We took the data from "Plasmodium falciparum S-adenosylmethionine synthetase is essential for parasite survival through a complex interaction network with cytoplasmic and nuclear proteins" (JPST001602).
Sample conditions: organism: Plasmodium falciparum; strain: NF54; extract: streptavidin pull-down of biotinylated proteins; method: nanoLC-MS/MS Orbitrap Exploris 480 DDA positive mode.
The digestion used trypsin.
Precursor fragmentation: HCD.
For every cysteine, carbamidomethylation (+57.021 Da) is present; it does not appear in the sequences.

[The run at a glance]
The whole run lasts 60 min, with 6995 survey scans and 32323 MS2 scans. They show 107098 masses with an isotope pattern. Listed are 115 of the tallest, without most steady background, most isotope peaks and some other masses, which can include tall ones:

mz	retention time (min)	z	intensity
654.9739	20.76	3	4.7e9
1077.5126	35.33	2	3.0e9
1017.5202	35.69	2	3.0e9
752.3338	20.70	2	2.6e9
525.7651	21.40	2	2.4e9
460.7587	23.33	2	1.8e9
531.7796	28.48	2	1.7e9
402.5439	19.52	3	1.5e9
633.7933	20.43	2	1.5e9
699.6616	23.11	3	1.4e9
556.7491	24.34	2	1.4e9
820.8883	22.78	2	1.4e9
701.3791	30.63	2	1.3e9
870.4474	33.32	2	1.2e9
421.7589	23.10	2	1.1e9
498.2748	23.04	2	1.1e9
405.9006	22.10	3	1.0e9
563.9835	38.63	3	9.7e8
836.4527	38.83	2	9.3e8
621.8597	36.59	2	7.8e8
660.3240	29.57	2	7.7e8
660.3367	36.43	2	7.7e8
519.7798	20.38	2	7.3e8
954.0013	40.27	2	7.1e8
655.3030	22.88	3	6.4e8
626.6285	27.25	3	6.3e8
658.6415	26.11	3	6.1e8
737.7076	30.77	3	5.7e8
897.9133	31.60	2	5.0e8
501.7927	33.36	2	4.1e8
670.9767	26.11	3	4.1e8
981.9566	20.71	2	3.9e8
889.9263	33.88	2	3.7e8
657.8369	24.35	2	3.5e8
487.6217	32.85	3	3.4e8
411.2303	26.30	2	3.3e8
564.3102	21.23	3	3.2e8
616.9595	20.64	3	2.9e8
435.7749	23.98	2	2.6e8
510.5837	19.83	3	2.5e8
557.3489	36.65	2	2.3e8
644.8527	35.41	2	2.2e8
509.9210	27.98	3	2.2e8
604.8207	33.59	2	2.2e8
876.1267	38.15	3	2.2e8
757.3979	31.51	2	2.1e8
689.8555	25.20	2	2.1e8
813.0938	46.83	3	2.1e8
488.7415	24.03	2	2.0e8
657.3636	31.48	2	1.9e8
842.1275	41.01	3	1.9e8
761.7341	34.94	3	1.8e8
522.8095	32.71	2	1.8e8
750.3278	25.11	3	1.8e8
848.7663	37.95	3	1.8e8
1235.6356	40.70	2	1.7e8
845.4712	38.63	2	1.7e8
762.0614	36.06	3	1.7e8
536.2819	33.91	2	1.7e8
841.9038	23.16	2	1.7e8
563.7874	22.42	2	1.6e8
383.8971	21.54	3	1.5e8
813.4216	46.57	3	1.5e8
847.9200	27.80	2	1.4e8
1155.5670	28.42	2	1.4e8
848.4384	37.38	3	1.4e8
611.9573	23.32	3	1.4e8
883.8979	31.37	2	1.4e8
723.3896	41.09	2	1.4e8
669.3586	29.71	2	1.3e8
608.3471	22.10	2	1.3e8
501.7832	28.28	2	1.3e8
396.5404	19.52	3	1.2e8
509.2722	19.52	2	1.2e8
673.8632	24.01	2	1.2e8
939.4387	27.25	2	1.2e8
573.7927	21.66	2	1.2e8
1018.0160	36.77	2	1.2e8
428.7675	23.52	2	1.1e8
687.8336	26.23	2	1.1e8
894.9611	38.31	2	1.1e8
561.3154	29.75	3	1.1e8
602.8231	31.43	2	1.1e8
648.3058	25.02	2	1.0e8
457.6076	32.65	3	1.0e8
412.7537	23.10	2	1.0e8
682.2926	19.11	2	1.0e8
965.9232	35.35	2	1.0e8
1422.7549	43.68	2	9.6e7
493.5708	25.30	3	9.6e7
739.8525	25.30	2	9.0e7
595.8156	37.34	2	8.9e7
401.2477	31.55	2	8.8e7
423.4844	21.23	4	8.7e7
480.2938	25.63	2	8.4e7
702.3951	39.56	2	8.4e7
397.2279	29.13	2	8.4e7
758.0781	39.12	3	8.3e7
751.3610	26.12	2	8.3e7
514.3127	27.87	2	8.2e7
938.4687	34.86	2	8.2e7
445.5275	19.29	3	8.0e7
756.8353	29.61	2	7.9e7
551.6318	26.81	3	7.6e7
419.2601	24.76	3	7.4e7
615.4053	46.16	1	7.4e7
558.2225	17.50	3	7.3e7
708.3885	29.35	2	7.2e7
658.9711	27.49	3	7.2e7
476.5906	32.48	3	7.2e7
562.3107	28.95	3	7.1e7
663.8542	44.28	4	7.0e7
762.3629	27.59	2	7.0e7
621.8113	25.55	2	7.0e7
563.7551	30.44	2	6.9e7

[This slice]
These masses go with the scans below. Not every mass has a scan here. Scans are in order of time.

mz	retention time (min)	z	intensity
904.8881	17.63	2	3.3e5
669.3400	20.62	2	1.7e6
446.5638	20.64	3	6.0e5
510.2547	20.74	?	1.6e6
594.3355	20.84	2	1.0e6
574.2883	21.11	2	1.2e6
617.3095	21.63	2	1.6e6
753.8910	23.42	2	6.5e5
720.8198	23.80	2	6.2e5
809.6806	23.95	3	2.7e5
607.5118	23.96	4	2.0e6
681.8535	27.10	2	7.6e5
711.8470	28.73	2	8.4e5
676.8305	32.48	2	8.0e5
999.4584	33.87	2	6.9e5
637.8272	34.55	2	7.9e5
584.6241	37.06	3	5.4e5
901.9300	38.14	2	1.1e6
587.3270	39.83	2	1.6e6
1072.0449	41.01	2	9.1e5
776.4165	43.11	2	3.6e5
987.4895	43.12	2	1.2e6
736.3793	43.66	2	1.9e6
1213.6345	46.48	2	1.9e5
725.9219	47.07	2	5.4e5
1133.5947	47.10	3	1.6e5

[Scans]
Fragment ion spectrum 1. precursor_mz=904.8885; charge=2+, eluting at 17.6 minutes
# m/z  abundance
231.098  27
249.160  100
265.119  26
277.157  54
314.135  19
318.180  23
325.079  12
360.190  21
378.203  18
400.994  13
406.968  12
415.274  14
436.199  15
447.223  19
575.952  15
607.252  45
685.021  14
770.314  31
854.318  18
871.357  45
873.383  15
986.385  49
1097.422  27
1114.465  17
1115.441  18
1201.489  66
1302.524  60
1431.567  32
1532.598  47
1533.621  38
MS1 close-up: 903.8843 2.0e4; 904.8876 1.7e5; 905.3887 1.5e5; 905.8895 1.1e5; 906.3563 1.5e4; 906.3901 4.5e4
Matched peaks: {"318.180": "y3", "447.223": "y4", "607.252": "y5", "770.314": "y6", "871.357": "y7", "986.385": "y8", "1114.465": "y9", "1201.489": "y10", "1302.524": "y11", "1431.567": "y12", "1532.598": "y13", "277.157": "b2", "378.203": "b3", "854.318": "y7-NH3", "1097.422": "y9-NH3", "360.190": "b3-H2O", "249.160": "a2", "231.098": "internal TE", "265.119": "internal YT"}
Peptide: IYTETSQDTYCEGNK (0.99)

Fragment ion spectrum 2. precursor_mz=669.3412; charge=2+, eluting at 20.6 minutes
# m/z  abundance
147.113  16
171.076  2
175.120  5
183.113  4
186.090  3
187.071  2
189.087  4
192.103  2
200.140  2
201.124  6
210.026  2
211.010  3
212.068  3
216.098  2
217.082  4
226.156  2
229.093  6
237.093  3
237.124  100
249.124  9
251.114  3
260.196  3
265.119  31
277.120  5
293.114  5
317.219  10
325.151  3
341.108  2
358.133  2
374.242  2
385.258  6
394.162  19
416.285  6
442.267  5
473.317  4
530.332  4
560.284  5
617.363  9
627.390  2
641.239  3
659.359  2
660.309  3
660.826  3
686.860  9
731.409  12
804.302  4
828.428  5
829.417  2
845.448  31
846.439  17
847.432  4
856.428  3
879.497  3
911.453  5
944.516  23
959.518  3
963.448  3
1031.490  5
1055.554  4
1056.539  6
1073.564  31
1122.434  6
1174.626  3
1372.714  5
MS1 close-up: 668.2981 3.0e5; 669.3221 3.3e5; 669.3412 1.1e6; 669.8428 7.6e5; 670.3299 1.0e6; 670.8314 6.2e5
Matched peaks: {"147.113": "y1", "260.196": "y2", "317.219": "y3", "416.285": "y4", "530.332": "y5", "617.363": "y6", "731.409": "y7", "845.448": "y8", "944.516": "y9", "1073.564": "y10", "265.119": "b2", "394.162": "b3", "828.428": "y8-NH3", "1055.554": "y10-H2O", "1056.539": "y10-NH3", "237.124": "a2", "660.826": "precursor-NH3++", "229.093": "internal NN", "293.114": "internal YE"}
Peptide: TYEVNNSNVGIK (0.99)

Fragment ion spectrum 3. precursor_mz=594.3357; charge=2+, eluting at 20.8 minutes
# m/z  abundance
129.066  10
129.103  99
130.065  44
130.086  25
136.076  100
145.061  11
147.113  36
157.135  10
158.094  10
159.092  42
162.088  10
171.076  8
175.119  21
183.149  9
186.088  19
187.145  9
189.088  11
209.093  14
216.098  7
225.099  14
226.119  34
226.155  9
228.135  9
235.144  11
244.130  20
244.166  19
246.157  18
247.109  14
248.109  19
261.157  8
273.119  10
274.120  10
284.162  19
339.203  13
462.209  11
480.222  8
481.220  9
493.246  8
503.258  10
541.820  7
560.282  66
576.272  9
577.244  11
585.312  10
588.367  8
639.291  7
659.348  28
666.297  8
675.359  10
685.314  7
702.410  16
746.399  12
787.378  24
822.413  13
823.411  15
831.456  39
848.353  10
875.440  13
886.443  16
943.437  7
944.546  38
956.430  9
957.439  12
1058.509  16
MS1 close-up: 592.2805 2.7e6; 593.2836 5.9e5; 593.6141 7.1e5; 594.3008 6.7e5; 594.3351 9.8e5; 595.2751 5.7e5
Matched peaks: {"147.113": "y1", "588.367": "y5", "702.410": "y6", "831.456": "y7", "944.546": "y8", "244.130": "b2", "129.103": "y1-H2O", "130.086": "y1-NH3", "226.119": "b2-H2O", "339.203": "b3-H2O"}
Peptide: DKLENLNTIK (0.99)

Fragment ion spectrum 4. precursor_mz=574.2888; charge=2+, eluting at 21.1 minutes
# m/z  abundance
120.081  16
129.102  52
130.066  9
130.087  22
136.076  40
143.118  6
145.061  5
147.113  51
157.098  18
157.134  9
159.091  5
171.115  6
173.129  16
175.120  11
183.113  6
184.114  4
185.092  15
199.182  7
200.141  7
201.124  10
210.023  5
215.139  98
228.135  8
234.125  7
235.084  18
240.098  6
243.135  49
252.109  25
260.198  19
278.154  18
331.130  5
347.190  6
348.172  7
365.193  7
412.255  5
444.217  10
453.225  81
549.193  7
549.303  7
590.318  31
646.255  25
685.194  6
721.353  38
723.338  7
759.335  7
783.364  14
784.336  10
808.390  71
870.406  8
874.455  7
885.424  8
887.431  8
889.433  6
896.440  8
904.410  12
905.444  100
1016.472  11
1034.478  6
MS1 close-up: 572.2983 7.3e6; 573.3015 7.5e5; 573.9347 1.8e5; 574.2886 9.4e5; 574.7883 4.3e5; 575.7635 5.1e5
Matched peaks: {"147.113": "y1", "260.198": "y2", "590.318": "y5", "721.353": "y6", "808.390": "y7", "905.444": "y8", "453.225": "y8++", "1034.478": "y9", "243.135": "b2", "759.335": "b7", "129.102": "y1-H2O", "130.087": "y1-NH3", "887.431": "y8-H2O", "444.217": "y8-H2O++", "1016.472": "y9-H2O", "215.139": "a2", "157.098": "internal PS-CO", "185.092": "internal PS", "646.255": "internal PSMSNE"}
Peptide: IEPSMSNEIK (0.99)

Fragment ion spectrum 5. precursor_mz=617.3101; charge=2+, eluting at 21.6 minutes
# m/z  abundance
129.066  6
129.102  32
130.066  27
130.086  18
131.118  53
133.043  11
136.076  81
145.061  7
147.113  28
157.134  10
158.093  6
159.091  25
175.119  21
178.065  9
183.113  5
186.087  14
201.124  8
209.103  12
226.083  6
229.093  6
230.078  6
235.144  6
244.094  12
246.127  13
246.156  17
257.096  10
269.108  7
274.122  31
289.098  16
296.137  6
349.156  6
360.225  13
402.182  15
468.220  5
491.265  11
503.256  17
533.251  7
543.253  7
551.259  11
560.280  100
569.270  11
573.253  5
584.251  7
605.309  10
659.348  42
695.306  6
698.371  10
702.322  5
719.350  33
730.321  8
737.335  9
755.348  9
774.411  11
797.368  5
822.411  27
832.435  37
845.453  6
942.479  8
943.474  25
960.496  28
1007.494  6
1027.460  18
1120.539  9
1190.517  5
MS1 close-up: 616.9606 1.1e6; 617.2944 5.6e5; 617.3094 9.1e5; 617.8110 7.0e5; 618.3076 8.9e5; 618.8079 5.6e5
Matched peaks: {"147.113": "y1", "360.225": "y3", "491.265": "y4", "605.309": "y5", "719.350": "y6", "832.435": "y7", "960.496": "y8", "274.122": "b2", "402.182": "b3", "129.102": "y1-H2O", "130.086": "y1-NH3", "702.322": "y6-NH3", "943.474": "y8-NH3", "246.127": "a2", "133.043": "Imm-C(cam)"}
Peptide: LCQLNNMNVK (0.99)

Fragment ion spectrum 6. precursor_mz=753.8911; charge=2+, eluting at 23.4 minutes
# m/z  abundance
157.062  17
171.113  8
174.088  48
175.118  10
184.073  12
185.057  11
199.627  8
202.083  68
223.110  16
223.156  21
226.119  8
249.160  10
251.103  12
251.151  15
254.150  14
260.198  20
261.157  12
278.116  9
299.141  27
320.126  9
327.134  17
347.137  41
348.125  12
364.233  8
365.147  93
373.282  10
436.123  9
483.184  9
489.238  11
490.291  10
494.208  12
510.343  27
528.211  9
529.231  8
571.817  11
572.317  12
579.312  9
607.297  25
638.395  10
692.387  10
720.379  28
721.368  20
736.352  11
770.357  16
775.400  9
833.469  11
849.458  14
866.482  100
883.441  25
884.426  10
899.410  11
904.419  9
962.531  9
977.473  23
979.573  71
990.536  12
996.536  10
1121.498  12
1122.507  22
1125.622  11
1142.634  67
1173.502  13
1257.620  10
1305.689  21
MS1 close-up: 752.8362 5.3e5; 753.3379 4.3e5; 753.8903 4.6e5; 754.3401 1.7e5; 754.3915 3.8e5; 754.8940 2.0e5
Matched peaks: {"260.198": "y2", "373.282": "y3", "510.343": "y4", "638.395": "y5", "866.482": "y7", "979.573": "y8", "490.291": "y8++", "1142.634": "y9", "571.817": "y9++", "1305.689": "y10", "202.083": "b2", "365.147": "b3", "528.211": "b4", "849.458": "y7-NH3", "184.073": "b2-H2O", "185.057": "b2-NH3", "347.137": "b3-H2O", "174.088": "a2", "223.110": "internal SY-CO", "223.156": "internal HL-CO", "251.103": "internal SY", "251.151": "internal HL", "299.141": "internal YY-CO", "327.134": "internal YY", "364.233": "internal HLL", "572.317": "y9++ isotope"}
Peptide: NSYYINNQHLLK (0.99)

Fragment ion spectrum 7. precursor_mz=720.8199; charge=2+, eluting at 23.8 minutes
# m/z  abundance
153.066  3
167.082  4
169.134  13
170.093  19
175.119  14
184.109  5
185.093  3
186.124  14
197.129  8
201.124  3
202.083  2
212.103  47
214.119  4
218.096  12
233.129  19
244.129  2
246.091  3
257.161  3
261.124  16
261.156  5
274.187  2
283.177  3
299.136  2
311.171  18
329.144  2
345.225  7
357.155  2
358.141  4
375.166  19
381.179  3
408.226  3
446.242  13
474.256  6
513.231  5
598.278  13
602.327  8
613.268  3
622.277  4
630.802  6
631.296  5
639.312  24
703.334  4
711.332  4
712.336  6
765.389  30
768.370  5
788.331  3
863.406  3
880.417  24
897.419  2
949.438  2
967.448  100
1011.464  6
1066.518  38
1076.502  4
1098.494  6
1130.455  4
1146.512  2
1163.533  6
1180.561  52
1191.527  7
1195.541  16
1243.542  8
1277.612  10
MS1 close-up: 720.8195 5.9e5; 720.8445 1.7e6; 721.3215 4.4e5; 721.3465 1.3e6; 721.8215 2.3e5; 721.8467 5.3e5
Matched peaks: {"261.156": "y2", "408.226": "y3", "768.370": "y6", "897.419": "y7", "1011.464": "y8", "1098.494": "y9", "1195.541": "y10", "598.278": "y10++", "246.091": "b2", "244.129": "y2-NH3", "218.096": "a2"}
Peptide: NMPSNESCLFNK (0.90)
Further peaks fit a co-eluting peptide: YPNVSDYQEAVR (2+, m/z 720.84): y1 175.119, b2 261.124, y2 274.187, y3 345.225, b3 375.166, y5 602.327, y6 765.389, y7 880.417, y8 967.448, y9 1066.518, y10 1180.561, y11 1277.612

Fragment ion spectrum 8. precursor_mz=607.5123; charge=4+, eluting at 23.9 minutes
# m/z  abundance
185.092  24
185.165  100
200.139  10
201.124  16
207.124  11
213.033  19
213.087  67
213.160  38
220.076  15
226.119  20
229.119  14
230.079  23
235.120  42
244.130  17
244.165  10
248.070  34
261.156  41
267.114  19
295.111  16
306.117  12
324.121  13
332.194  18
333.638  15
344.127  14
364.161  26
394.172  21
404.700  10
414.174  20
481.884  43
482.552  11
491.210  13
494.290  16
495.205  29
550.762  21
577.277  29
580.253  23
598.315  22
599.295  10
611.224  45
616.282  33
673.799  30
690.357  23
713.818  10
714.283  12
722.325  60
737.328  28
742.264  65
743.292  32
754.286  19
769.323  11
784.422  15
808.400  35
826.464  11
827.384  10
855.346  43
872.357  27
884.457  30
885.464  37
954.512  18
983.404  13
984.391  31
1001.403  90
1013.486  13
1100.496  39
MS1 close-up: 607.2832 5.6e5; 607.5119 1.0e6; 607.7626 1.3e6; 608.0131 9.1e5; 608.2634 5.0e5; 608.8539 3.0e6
Matched peaks: {"261.156": "y2", "332.194": "y3", "577.277": "y5", "690.357": "y6", "1013.486": "y9", "550.762": "y10++", "616.282": "y11++", "673.799": "y12++", "722.325": "y13++", "481.884": "y13+++", "248.070": "b2", "611.224": "b5", "306.117": "b5++", "742.264": "b6", "855.346": "b7", "984.391": "b8", "244.130": "y2-NH3", "713.818": "y13-NH3++", "220.076": "a2", "344.127": "internal PDM", "364.161": "internal PHE", "495.205": "internal PHEM", "737.328": "internal PHEMIE"}
Peptide: SCPHEMIEPDMSEGHINMANK (0.99)

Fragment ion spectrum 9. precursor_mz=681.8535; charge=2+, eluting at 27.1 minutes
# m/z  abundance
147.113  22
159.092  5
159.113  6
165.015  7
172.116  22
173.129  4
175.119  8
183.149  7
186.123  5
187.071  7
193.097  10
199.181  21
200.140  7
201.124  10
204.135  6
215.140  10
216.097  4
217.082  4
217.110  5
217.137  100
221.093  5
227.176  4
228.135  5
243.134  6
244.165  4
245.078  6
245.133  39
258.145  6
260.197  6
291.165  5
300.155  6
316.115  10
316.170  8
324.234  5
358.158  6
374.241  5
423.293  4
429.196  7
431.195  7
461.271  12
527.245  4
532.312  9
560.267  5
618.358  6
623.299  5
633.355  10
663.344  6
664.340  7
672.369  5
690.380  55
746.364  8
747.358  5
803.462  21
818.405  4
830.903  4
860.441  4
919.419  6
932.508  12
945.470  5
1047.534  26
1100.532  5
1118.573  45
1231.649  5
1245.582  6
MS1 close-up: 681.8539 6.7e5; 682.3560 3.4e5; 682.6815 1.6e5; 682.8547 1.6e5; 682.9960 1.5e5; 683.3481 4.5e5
Matched peaks: {"147.113": "y1", "260.197": "y2", "374.241": "y3", "461.271": "y4", "532.312": "y5", "633.355": "y6", "690.380": "y7", "803.462": "y8", "932.508": "y9", "1047.534": "y10", "1118.573": "y11", "1231.649": "y12", "245.133": "b2", "316.170": "b3", "431.195": "b4", "672.369": "y7-H2O", "217.137": "a2", "187.071": "internal AD", "200.140": "internal NI-CO", "215.140": "internal EL-CO", "217.082": "internal DE-CO", "228.135": "internal NI", "243.134": "internal EL", "245.078": "internal DE", "300.155": "internal LAD", "316.115": "internal ADE", "429.196": "internal LADE"}
Peptide: MLADELGTASNIK (0.99)

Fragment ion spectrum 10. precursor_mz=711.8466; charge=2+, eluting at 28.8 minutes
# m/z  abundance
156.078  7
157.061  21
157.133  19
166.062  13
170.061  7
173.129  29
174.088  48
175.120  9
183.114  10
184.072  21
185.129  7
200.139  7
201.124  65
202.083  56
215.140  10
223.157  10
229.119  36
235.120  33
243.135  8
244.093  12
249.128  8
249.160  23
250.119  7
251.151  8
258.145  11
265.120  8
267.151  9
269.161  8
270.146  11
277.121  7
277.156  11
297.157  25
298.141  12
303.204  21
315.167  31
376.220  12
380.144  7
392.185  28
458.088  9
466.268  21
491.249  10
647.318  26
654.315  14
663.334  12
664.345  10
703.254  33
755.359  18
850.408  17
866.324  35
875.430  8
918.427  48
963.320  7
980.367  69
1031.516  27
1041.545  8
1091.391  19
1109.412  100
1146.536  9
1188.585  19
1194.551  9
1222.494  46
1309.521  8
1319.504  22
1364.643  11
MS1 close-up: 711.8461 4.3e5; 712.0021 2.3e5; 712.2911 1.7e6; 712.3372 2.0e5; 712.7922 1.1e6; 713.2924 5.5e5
Matched peaks: {"376.220": "y3", "491.249": "y4", "654.315": "y5", "755.359": "y6", "918.427": "y7", "1031.516": "y8", "229.119": "b2", "392.185": "b3", "258.145": "y2-NH3", "201.124": "a2"}
Peptide: DLYIYTYDTQK (0.99)

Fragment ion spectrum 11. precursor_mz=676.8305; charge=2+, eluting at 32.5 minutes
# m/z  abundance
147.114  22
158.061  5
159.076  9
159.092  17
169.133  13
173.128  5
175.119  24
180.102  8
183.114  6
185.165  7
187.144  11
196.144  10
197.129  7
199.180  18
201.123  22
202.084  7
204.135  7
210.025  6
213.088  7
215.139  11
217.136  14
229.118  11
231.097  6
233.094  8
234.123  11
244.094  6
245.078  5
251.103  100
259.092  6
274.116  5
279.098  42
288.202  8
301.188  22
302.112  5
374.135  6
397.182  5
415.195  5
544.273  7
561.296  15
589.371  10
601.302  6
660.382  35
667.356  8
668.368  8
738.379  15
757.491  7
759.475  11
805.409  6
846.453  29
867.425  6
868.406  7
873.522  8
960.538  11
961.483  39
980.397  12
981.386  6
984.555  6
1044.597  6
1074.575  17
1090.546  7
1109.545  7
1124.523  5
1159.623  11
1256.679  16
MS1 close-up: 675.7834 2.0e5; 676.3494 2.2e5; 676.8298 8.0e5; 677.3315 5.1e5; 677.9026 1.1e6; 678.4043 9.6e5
Matched peaks: {"147.114": "y1", "561.296": "y5", "660.382": "y6", "846.453": "y7", "961.483": "y8", "1074.575": "y9", "279.098": "b2", "544.273": "y5-NH3", "251.103": "a2", "415.195": "internal VNNS", "159.092": "Imm-W"}
Peptide: DYLDWVNNSVK (0.99)

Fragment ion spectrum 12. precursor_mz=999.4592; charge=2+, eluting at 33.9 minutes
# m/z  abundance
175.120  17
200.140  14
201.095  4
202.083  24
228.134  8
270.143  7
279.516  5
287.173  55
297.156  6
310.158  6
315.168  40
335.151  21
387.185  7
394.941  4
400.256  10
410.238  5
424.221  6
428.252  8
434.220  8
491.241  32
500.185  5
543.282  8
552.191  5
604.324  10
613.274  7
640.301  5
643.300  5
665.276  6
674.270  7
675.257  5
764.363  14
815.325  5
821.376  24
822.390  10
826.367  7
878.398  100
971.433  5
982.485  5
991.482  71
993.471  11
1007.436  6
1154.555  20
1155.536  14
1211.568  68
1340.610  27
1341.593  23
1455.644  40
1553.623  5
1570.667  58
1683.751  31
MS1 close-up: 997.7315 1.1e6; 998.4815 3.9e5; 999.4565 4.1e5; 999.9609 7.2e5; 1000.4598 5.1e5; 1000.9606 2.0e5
Matched peaks: {"175.120": "y1", "335.151": "y2", "434.220": "y3", "491.241": "y4", "604.324": "y5", "764.363": "y6", "821.376": "y7", "878.398": "y8", "991.482": "y9", "1154.555": "y10", "1211.568": "y11", "1340.610": "y12", "1455.644": "y13", "1570.667": "y14", "1683.751": "y15", "202.083": "b3", "315.168": "b4", "428.252": "b5", "543.282": "b6", "1007.436": "b10", "1553.623": "y14-NH3", "297.156": "b4-H2O", "410.238": "b5-H2O", "640.301": "b7-H2O", "826.367": "b9-H2O", "287.173": "a4", "400.256": "a5", "228.134": "internal GGI"}
Peptide: SGGILDDEGYLGGCLGVCR (0.99)

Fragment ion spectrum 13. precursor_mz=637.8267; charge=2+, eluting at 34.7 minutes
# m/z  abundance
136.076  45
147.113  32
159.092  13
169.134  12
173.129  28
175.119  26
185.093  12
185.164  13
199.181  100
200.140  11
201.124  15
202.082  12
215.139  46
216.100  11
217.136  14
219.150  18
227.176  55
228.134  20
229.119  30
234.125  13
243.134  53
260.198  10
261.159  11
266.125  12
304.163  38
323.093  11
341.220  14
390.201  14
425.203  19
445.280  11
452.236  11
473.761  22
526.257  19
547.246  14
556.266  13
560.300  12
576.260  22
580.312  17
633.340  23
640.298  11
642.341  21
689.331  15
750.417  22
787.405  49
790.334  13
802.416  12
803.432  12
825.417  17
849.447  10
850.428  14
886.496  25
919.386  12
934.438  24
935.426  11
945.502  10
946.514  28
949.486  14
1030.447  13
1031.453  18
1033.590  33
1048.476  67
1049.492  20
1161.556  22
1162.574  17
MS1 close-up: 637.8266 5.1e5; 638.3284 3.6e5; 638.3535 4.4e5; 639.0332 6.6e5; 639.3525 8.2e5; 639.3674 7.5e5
Matched peaks: {"147.113": "y1", "425.203": "y3", "526.257": "y4", "640.298": "y5", "934.438": "y7", "1048.476": "y8", "1161.556": "y9", "227.176": "b2", "341.220": "b3", "1030.447": "y8-H2O", "1031.453": "y8-NH3", "199.181": "a2", "136.076": "Imm-Y"}
Peptide: ILNFFNTYDK (0.99)

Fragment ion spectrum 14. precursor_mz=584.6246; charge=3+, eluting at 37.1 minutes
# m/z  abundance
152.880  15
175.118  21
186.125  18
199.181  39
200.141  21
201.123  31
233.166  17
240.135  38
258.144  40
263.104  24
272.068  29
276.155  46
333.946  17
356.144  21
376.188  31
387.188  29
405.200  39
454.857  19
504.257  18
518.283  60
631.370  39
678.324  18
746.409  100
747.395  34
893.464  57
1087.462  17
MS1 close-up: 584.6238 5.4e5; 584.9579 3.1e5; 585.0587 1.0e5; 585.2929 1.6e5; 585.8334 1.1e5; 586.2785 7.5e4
Matched peaks: {"276.155": "y2", "405.200": "y3", "518.283": "y4", "631.370": "y5", "893.464": "y7", "258.144": "b2", "387.188": "b3", "240.135": "b2-H2O", "263.104": "internal FD", "376.188": "internal IFD"}
Peptide: EKENMNIFDIIEEK (0.99)

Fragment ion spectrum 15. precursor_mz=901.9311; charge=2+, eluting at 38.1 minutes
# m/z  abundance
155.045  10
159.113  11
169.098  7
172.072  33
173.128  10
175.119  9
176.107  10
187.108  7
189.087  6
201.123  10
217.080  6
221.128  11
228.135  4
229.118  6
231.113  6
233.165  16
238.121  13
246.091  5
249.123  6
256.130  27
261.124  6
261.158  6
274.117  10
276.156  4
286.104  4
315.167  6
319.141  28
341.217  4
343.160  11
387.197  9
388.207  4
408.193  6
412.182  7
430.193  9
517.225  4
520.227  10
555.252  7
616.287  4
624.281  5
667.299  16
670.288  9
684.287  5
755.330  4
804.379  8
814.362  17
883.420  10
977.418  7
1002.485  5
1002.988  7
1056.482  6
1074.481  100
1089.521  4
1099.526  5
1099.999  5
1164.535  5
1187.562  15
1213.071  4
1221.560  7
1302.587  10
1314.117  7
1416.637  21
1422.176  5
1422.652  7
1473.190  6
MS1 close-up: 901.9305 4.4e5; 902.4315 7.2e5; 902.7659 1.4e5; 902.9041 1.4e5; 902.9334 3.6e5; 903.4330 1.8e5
Matched peaks: {"276.156": "y2", "520.227": "y4", "667.299": "y5", "814.362": "y6", "977.418": "y7", "1074.481": "y8", "1187.562": "y9", "1302.587": "y10", "1416.637": "y11", "187.108": "b2", "616.287": "b6", "1056.482": "y8-H2O", "169.098": "b2-H2O", "256.130": "b3-H2O", "159.113": "a2", "173.128": "internal SL-CO", "201.123": "internal SL", "228.135": "internal LN", "229.118": "internal DL", "261.124": "internal PY", "315.167": "internal SLN", "343.160": "internal LND", "408.193": "internal PYF", "430.193": "internal SLND", "670.288": "internal PYFFD"}
Peptide: VSSLNDLPYFFDEEK (0.99)

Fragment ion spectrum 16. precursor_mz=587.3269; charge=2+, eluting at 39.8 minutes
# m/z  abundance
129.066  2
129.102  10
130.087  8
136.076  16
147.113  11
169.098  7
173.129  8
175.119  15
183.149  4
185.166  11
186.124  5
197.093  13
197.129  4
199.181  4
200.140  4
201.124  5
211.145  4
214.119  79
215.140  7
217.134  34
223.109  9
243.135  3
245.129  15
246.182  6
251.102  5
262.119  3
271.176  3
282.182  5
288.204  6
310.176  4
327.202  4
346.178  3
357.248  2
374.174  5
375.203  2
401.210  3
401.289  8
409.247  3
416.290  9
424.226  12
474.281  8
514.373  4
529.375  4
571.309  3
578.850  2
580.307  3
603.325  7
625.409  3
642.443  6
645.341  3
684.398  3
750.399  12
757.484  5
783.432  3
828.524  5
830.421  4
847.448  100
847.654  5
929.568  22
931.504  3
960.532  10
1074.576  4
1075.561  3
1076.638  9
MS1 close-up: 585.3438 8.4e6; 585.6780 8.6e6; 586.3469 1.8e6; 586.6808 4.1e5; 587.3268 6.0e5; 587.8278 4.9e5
Matched peaks: {"175.119": "y1", "288.204": "y2", "474.281": "y3", "603.325": "y4", "750.399": "y5", "847.448": "y6", "424.226": "y6++", "960.532": "y7", "1074.576": "y8", "214.119": "b2", "327.202": "b3", "271.176": "y2-NH3", "830.421": "y6-NH3", "197.093": "b2-NH3", "310.176": "b3-NH3", "186.124": "a2", "183.149": "internal IP-CO", "211.145": "internal IP", "217.134": "internal PF-CO", "245.129": "internal PF", "374.174": "internal PFE"}
Peptide: VNIPFEWLR (0.99)

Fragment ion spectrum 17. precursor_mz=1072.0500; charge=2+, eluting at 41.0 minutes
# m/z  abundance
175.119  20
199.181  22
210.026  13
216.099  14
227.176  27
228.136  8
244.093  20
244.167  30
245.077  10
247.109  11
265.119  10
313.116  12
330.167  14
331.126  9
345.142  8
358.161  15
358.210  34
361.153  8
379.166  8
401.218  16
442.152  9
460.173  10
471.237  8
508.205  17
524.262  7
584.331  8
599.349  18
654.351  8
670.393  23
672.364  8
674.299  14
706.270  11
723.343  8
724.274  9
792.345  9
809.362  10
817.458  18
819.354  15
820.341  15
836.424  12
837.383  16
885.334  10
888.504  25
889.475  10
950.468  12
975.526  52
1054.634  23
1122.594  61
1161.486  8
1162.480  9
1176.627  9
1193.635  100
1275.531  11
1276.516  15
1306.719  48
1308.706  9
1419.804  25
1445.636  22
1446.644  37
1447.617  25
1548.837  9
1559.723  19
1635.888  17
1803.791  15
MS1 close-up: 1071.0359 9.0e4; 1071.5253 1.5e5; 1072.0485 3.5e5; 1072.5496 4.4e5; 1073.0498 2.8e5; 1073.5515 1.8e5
Matched peaks: {"244.167": "y2", "358.210": "y3", "599.349": "y5", "670.393": "y6", "817.458": "y7", "888.504": "y8", "975.526": "y9", "1122.594": "y10", "1193.635": "y11", "1306.719": "y12", "1419.804": "y13", "1548.837": "y14", "1635.888": "y15", "265.119": "b2", "379.166": "b3", "508.205": "b4", "724.274": "b6", "1176.627": "y11-NH3", "247.109": "b2-H2O", "361.153": "b3-H2O", "706.270": "b6-H2O", "819.354": "b7-H2O", "820.341": "b7-NH3", "199.181": "internal LI-CO", "216.099": "internal TN", "227.176": "internal LI", "228.136": "internal IN", "244.093": "internal NE", "313.116": "internal NES-H2O", "330.167": "internal SEL", "331.126": "internal NES", "345.142": "internal TNE"}
Peptide: YTNESELIAFSAFAQINPK (0.90)

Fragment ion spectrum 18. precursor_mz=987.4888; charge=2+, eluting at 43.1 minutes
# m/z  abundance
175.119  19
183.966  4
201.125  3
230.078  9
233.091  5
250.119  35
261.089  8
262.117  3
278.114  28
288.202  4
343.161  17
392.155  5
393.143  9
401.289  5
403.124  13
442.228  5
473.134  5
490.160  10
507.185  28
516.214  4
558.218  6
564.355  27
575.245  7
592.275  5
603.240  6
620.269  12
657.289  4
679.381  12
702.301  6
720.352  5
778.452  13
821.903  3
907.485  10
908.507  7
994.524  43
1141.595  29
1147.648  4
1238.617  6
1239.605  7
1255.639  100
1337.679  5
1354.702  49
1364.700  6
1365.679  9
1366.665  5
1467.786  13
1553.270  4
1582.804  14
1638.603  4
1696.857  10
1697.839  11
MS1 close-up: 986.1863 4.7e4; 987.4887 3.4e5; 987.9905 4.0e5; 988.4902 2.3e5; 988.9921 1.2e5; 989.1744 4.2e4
Matched peaks: {"175.119": "y1", "288.202": "y2", "401.289": "y3", "564.355": "y4", "679.381": "y5", "778.452": "y6", "907.485": "y7", "994.524": "y8", "1141.595": "y9", "1255.639": "y10", "1354.702": "y11", "1467.786": "y12", "1582.804": "y13", "1696.857": "y14", "278.114": "b2", "392.155": "b3", "507.185": "b4", "620.269": "b5", "1238.617": "y10-NH3", "1337.679": "y11-NH3", "261.089": "b2-NH3", "490.160": "b4-NH3", "603.240": "b5-NH3", "702.301": "b6-NH3", "250.119": "a2", "592.275": "a5", "230.078": "internal ND", "343.161": "internal NDL", "393.143": "internal YND", "442.228": "internal NDLV"}
Peptide: NYNDLVNFSEVDYLLR (0.99)

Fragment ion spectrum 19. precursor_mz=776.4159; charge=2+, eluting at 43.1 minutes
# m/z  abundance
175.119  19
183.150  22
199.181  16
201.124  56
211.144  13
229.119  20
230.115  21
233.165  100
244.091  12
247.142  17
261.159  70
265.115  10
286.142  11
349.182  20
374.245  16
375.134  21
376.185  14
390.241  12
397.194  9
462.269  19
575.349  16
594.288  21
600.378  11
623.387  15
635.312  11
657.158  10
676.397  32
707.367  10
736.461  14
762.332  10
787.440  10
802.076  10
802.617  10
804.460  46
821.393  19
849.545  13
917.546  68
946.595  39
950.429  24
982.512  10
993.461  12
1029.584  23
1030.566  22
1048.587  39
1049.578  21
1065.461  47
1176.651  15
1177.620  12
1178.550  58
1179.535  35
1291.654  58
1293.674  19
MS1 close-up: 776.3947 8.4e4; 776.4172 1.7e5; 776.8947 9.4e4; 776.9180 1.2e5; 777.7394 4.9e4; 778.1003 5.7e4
Matched peaks: {"175.119": "y1", "349.182": "y3", "462.269": "y4", "575.349": "y5", "676.397": "y6", "804.460": "y7", "917.546": "y8", "1048.587": "y9", "1176.651": "y10", "1291.654": "y11", "261.159": "b2", "376.185": "b3", "787.440": "y7-NH3", "1030.566": "y9-H2O", "233.165": "a2", "201.124": "internal IS", "229.119": "internal LD", "230.115": "internal QT", "244.091": "internal DQ", "375.134": "internal DQM"}
Peptide: FLDQMLQTIISSR (0.99)

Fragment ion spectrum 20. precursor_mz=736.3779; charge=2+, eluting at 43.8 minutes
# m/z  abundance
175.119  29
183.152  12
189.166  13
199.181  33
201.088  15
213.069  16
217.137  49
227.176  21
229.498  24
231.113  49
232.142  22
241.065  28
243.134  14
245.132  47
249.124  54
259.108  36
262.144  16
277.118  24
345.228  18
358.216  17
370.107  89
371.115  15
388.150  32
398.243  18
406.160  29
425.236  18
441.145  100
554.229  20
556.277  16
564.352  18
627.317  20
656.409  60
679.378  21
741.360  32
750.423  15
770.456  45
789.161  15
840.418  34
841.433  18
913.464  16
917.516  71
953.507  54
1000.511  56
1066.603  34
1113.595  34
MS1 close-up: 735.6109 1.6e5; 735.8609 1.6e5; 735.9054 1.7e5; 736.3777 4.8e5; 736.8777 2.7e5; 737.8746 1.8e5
Matched peaks: {"262.144": "y2", "556.277": "y4", "627.317": "y5", "741.360": "y6", "840.418": "y7", "953.507": "y8", "1066.603": "y9", "277.118": "b2", "406.160": "b3", "259.108": "b2-H2O", "388.150": "b3-H2O", "249.124": "a2", "398.243": "internal IVNA"}
Peptide: EFEIIVNAFFDK (0.99)

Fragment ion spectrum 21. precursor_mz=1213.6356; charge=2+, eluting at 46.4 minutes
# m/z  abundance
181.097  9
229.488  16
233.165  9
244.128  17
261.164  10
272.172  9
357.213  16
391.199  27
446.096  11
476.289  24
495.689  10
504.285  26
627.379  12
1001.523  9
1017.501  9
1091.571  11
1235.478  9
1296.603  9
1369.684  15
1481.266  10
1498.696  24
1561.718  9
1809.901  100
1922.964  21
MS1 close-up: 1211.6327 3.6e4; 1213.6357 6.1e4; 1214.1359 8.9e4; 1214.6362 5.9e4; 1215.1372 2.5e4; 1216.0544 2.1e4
Matched peaks: {"272.172": "y2", "627.379": "y5", "1091.571": "y9", "1369.684": "y11", "1498.696": "y12", "1809.901": "y15", "1922.964": "y16", "261.164": "b2", "504.285": "b5", "233.165": "a2", "476.289": "a5", "244.128": "internal SGV", "357.213": "internal ISGV"}
Peptide: FISGVIPTIEYDFTTDIEIPR (0.90)

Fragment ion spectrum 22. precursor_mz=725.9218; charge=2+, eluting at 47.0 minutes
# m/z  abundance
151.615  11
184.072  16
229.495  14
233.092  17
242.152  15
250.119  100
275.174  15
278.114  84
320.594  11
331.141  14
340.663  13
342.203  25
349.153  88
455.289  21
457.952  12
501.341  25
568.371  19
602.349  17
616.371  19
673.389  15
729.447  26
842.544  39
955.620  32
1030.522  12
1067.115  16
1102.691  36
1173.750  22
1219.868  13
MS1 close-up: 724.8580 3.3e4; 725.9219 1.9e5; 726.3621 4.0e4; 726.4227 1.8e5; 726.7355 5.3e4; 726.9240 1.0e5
Matched peaks: {"275.174": "y2", "501.341": "y4", "616.371": "y5", "729.447": "y6", "842.544": "y7", "955.620": "y8", "1102.691": "y9", "278.114": "b2", "349.153": "b3", "331.141": "b3-H2O", "250.119": "a2", "242.152": "internal LQ", "342.203": "internal IID", "455.289": "internal LIID"}
Peptide: NYAFLIIDILQK (0.99)

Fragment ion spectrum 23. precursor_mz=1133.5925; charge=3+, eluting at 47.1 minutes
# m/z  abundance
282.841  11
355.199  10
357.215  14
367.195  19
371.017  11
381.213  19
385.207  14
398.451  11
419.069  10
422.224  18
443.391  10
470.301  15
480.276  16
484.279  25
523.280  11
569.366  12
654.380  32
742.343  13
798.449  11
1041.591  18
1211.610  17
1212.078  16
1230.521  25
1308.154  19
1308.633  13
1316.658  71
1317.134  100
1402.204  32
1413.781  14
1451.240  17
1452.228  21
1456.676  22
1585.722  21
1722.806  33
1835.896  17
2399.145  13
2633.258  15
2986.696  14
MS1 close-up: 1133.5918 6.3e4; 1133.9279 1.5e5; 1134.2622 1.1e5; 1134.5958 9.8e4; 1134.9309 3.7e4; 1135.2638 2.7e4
Matched peaks: {"422.224": "y4", "1230.521": "y11", "1456.676": "y13", "1585.722": "y14", "1722.806": "y15", "1835.896": "y16", "1316.658": "y24++", "1451.240": "y27++", "654.380": "b7", "1308.154": "y24-NH3++", "381.213": "b4-H2O", "480.276": "b5-H2O", "385.207": "internal PTSV", "484.279": "internal PTSVV"}
Peptide: IPTSVVGIPLTGSNNLIHELIETCVGFDSSTK (0.90)

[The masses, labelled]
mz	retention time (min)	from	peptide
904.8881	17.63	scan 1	IYTETSQDTYCEGNK
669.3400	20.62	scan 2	TYEVNNSNVGIK
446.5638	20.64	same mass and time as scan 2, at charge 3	TYEVNNSNVGIK
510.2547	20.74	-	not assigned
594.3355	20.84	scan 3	DKLENLNTIK
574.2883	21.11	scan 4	IEPSMSNEIK
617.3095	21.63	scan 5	LCQLNNMNVK
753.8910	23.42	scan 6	NSYYINNQHLLK
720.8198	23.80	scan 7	NMPSNESCLFNK
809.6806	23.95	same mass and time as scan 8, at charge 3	SCPHEMIEPDMSEGHINMANK
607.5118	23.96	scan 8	SCPHEMIEPDMSEGHINMANK
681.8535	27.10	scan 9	MLADELGTASNIK
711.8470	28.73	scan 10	DLYIYTYDTQK
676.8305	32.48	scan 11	DYLDWVNNSVK
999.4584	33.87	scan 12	SGGILDDEGYLGGCLGVCR
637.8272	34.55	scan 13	ILNFFNTYDK
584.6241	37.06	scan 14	EKENMNIFDIIEEK
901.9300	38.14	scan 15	VSSLNDLPYFFDEEK
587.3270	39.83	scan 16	VNIPFEWLR
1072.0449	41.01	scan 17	YTNESELIAFSAFAQINPK
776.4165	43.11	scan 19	FLDQMLQTIISSR
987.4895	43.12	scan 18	NYNDLVNFSEVDYLLR
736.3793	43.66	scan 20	EFEIIVNAFFDK
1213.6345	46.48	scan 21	FISGVIPTIEYDFTTDIEIPR
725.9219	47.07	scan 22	NYAFLIIDILQK
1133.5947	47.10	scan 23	IPTSVVGIPLTGSNNLIHELIETCVGFDSSTK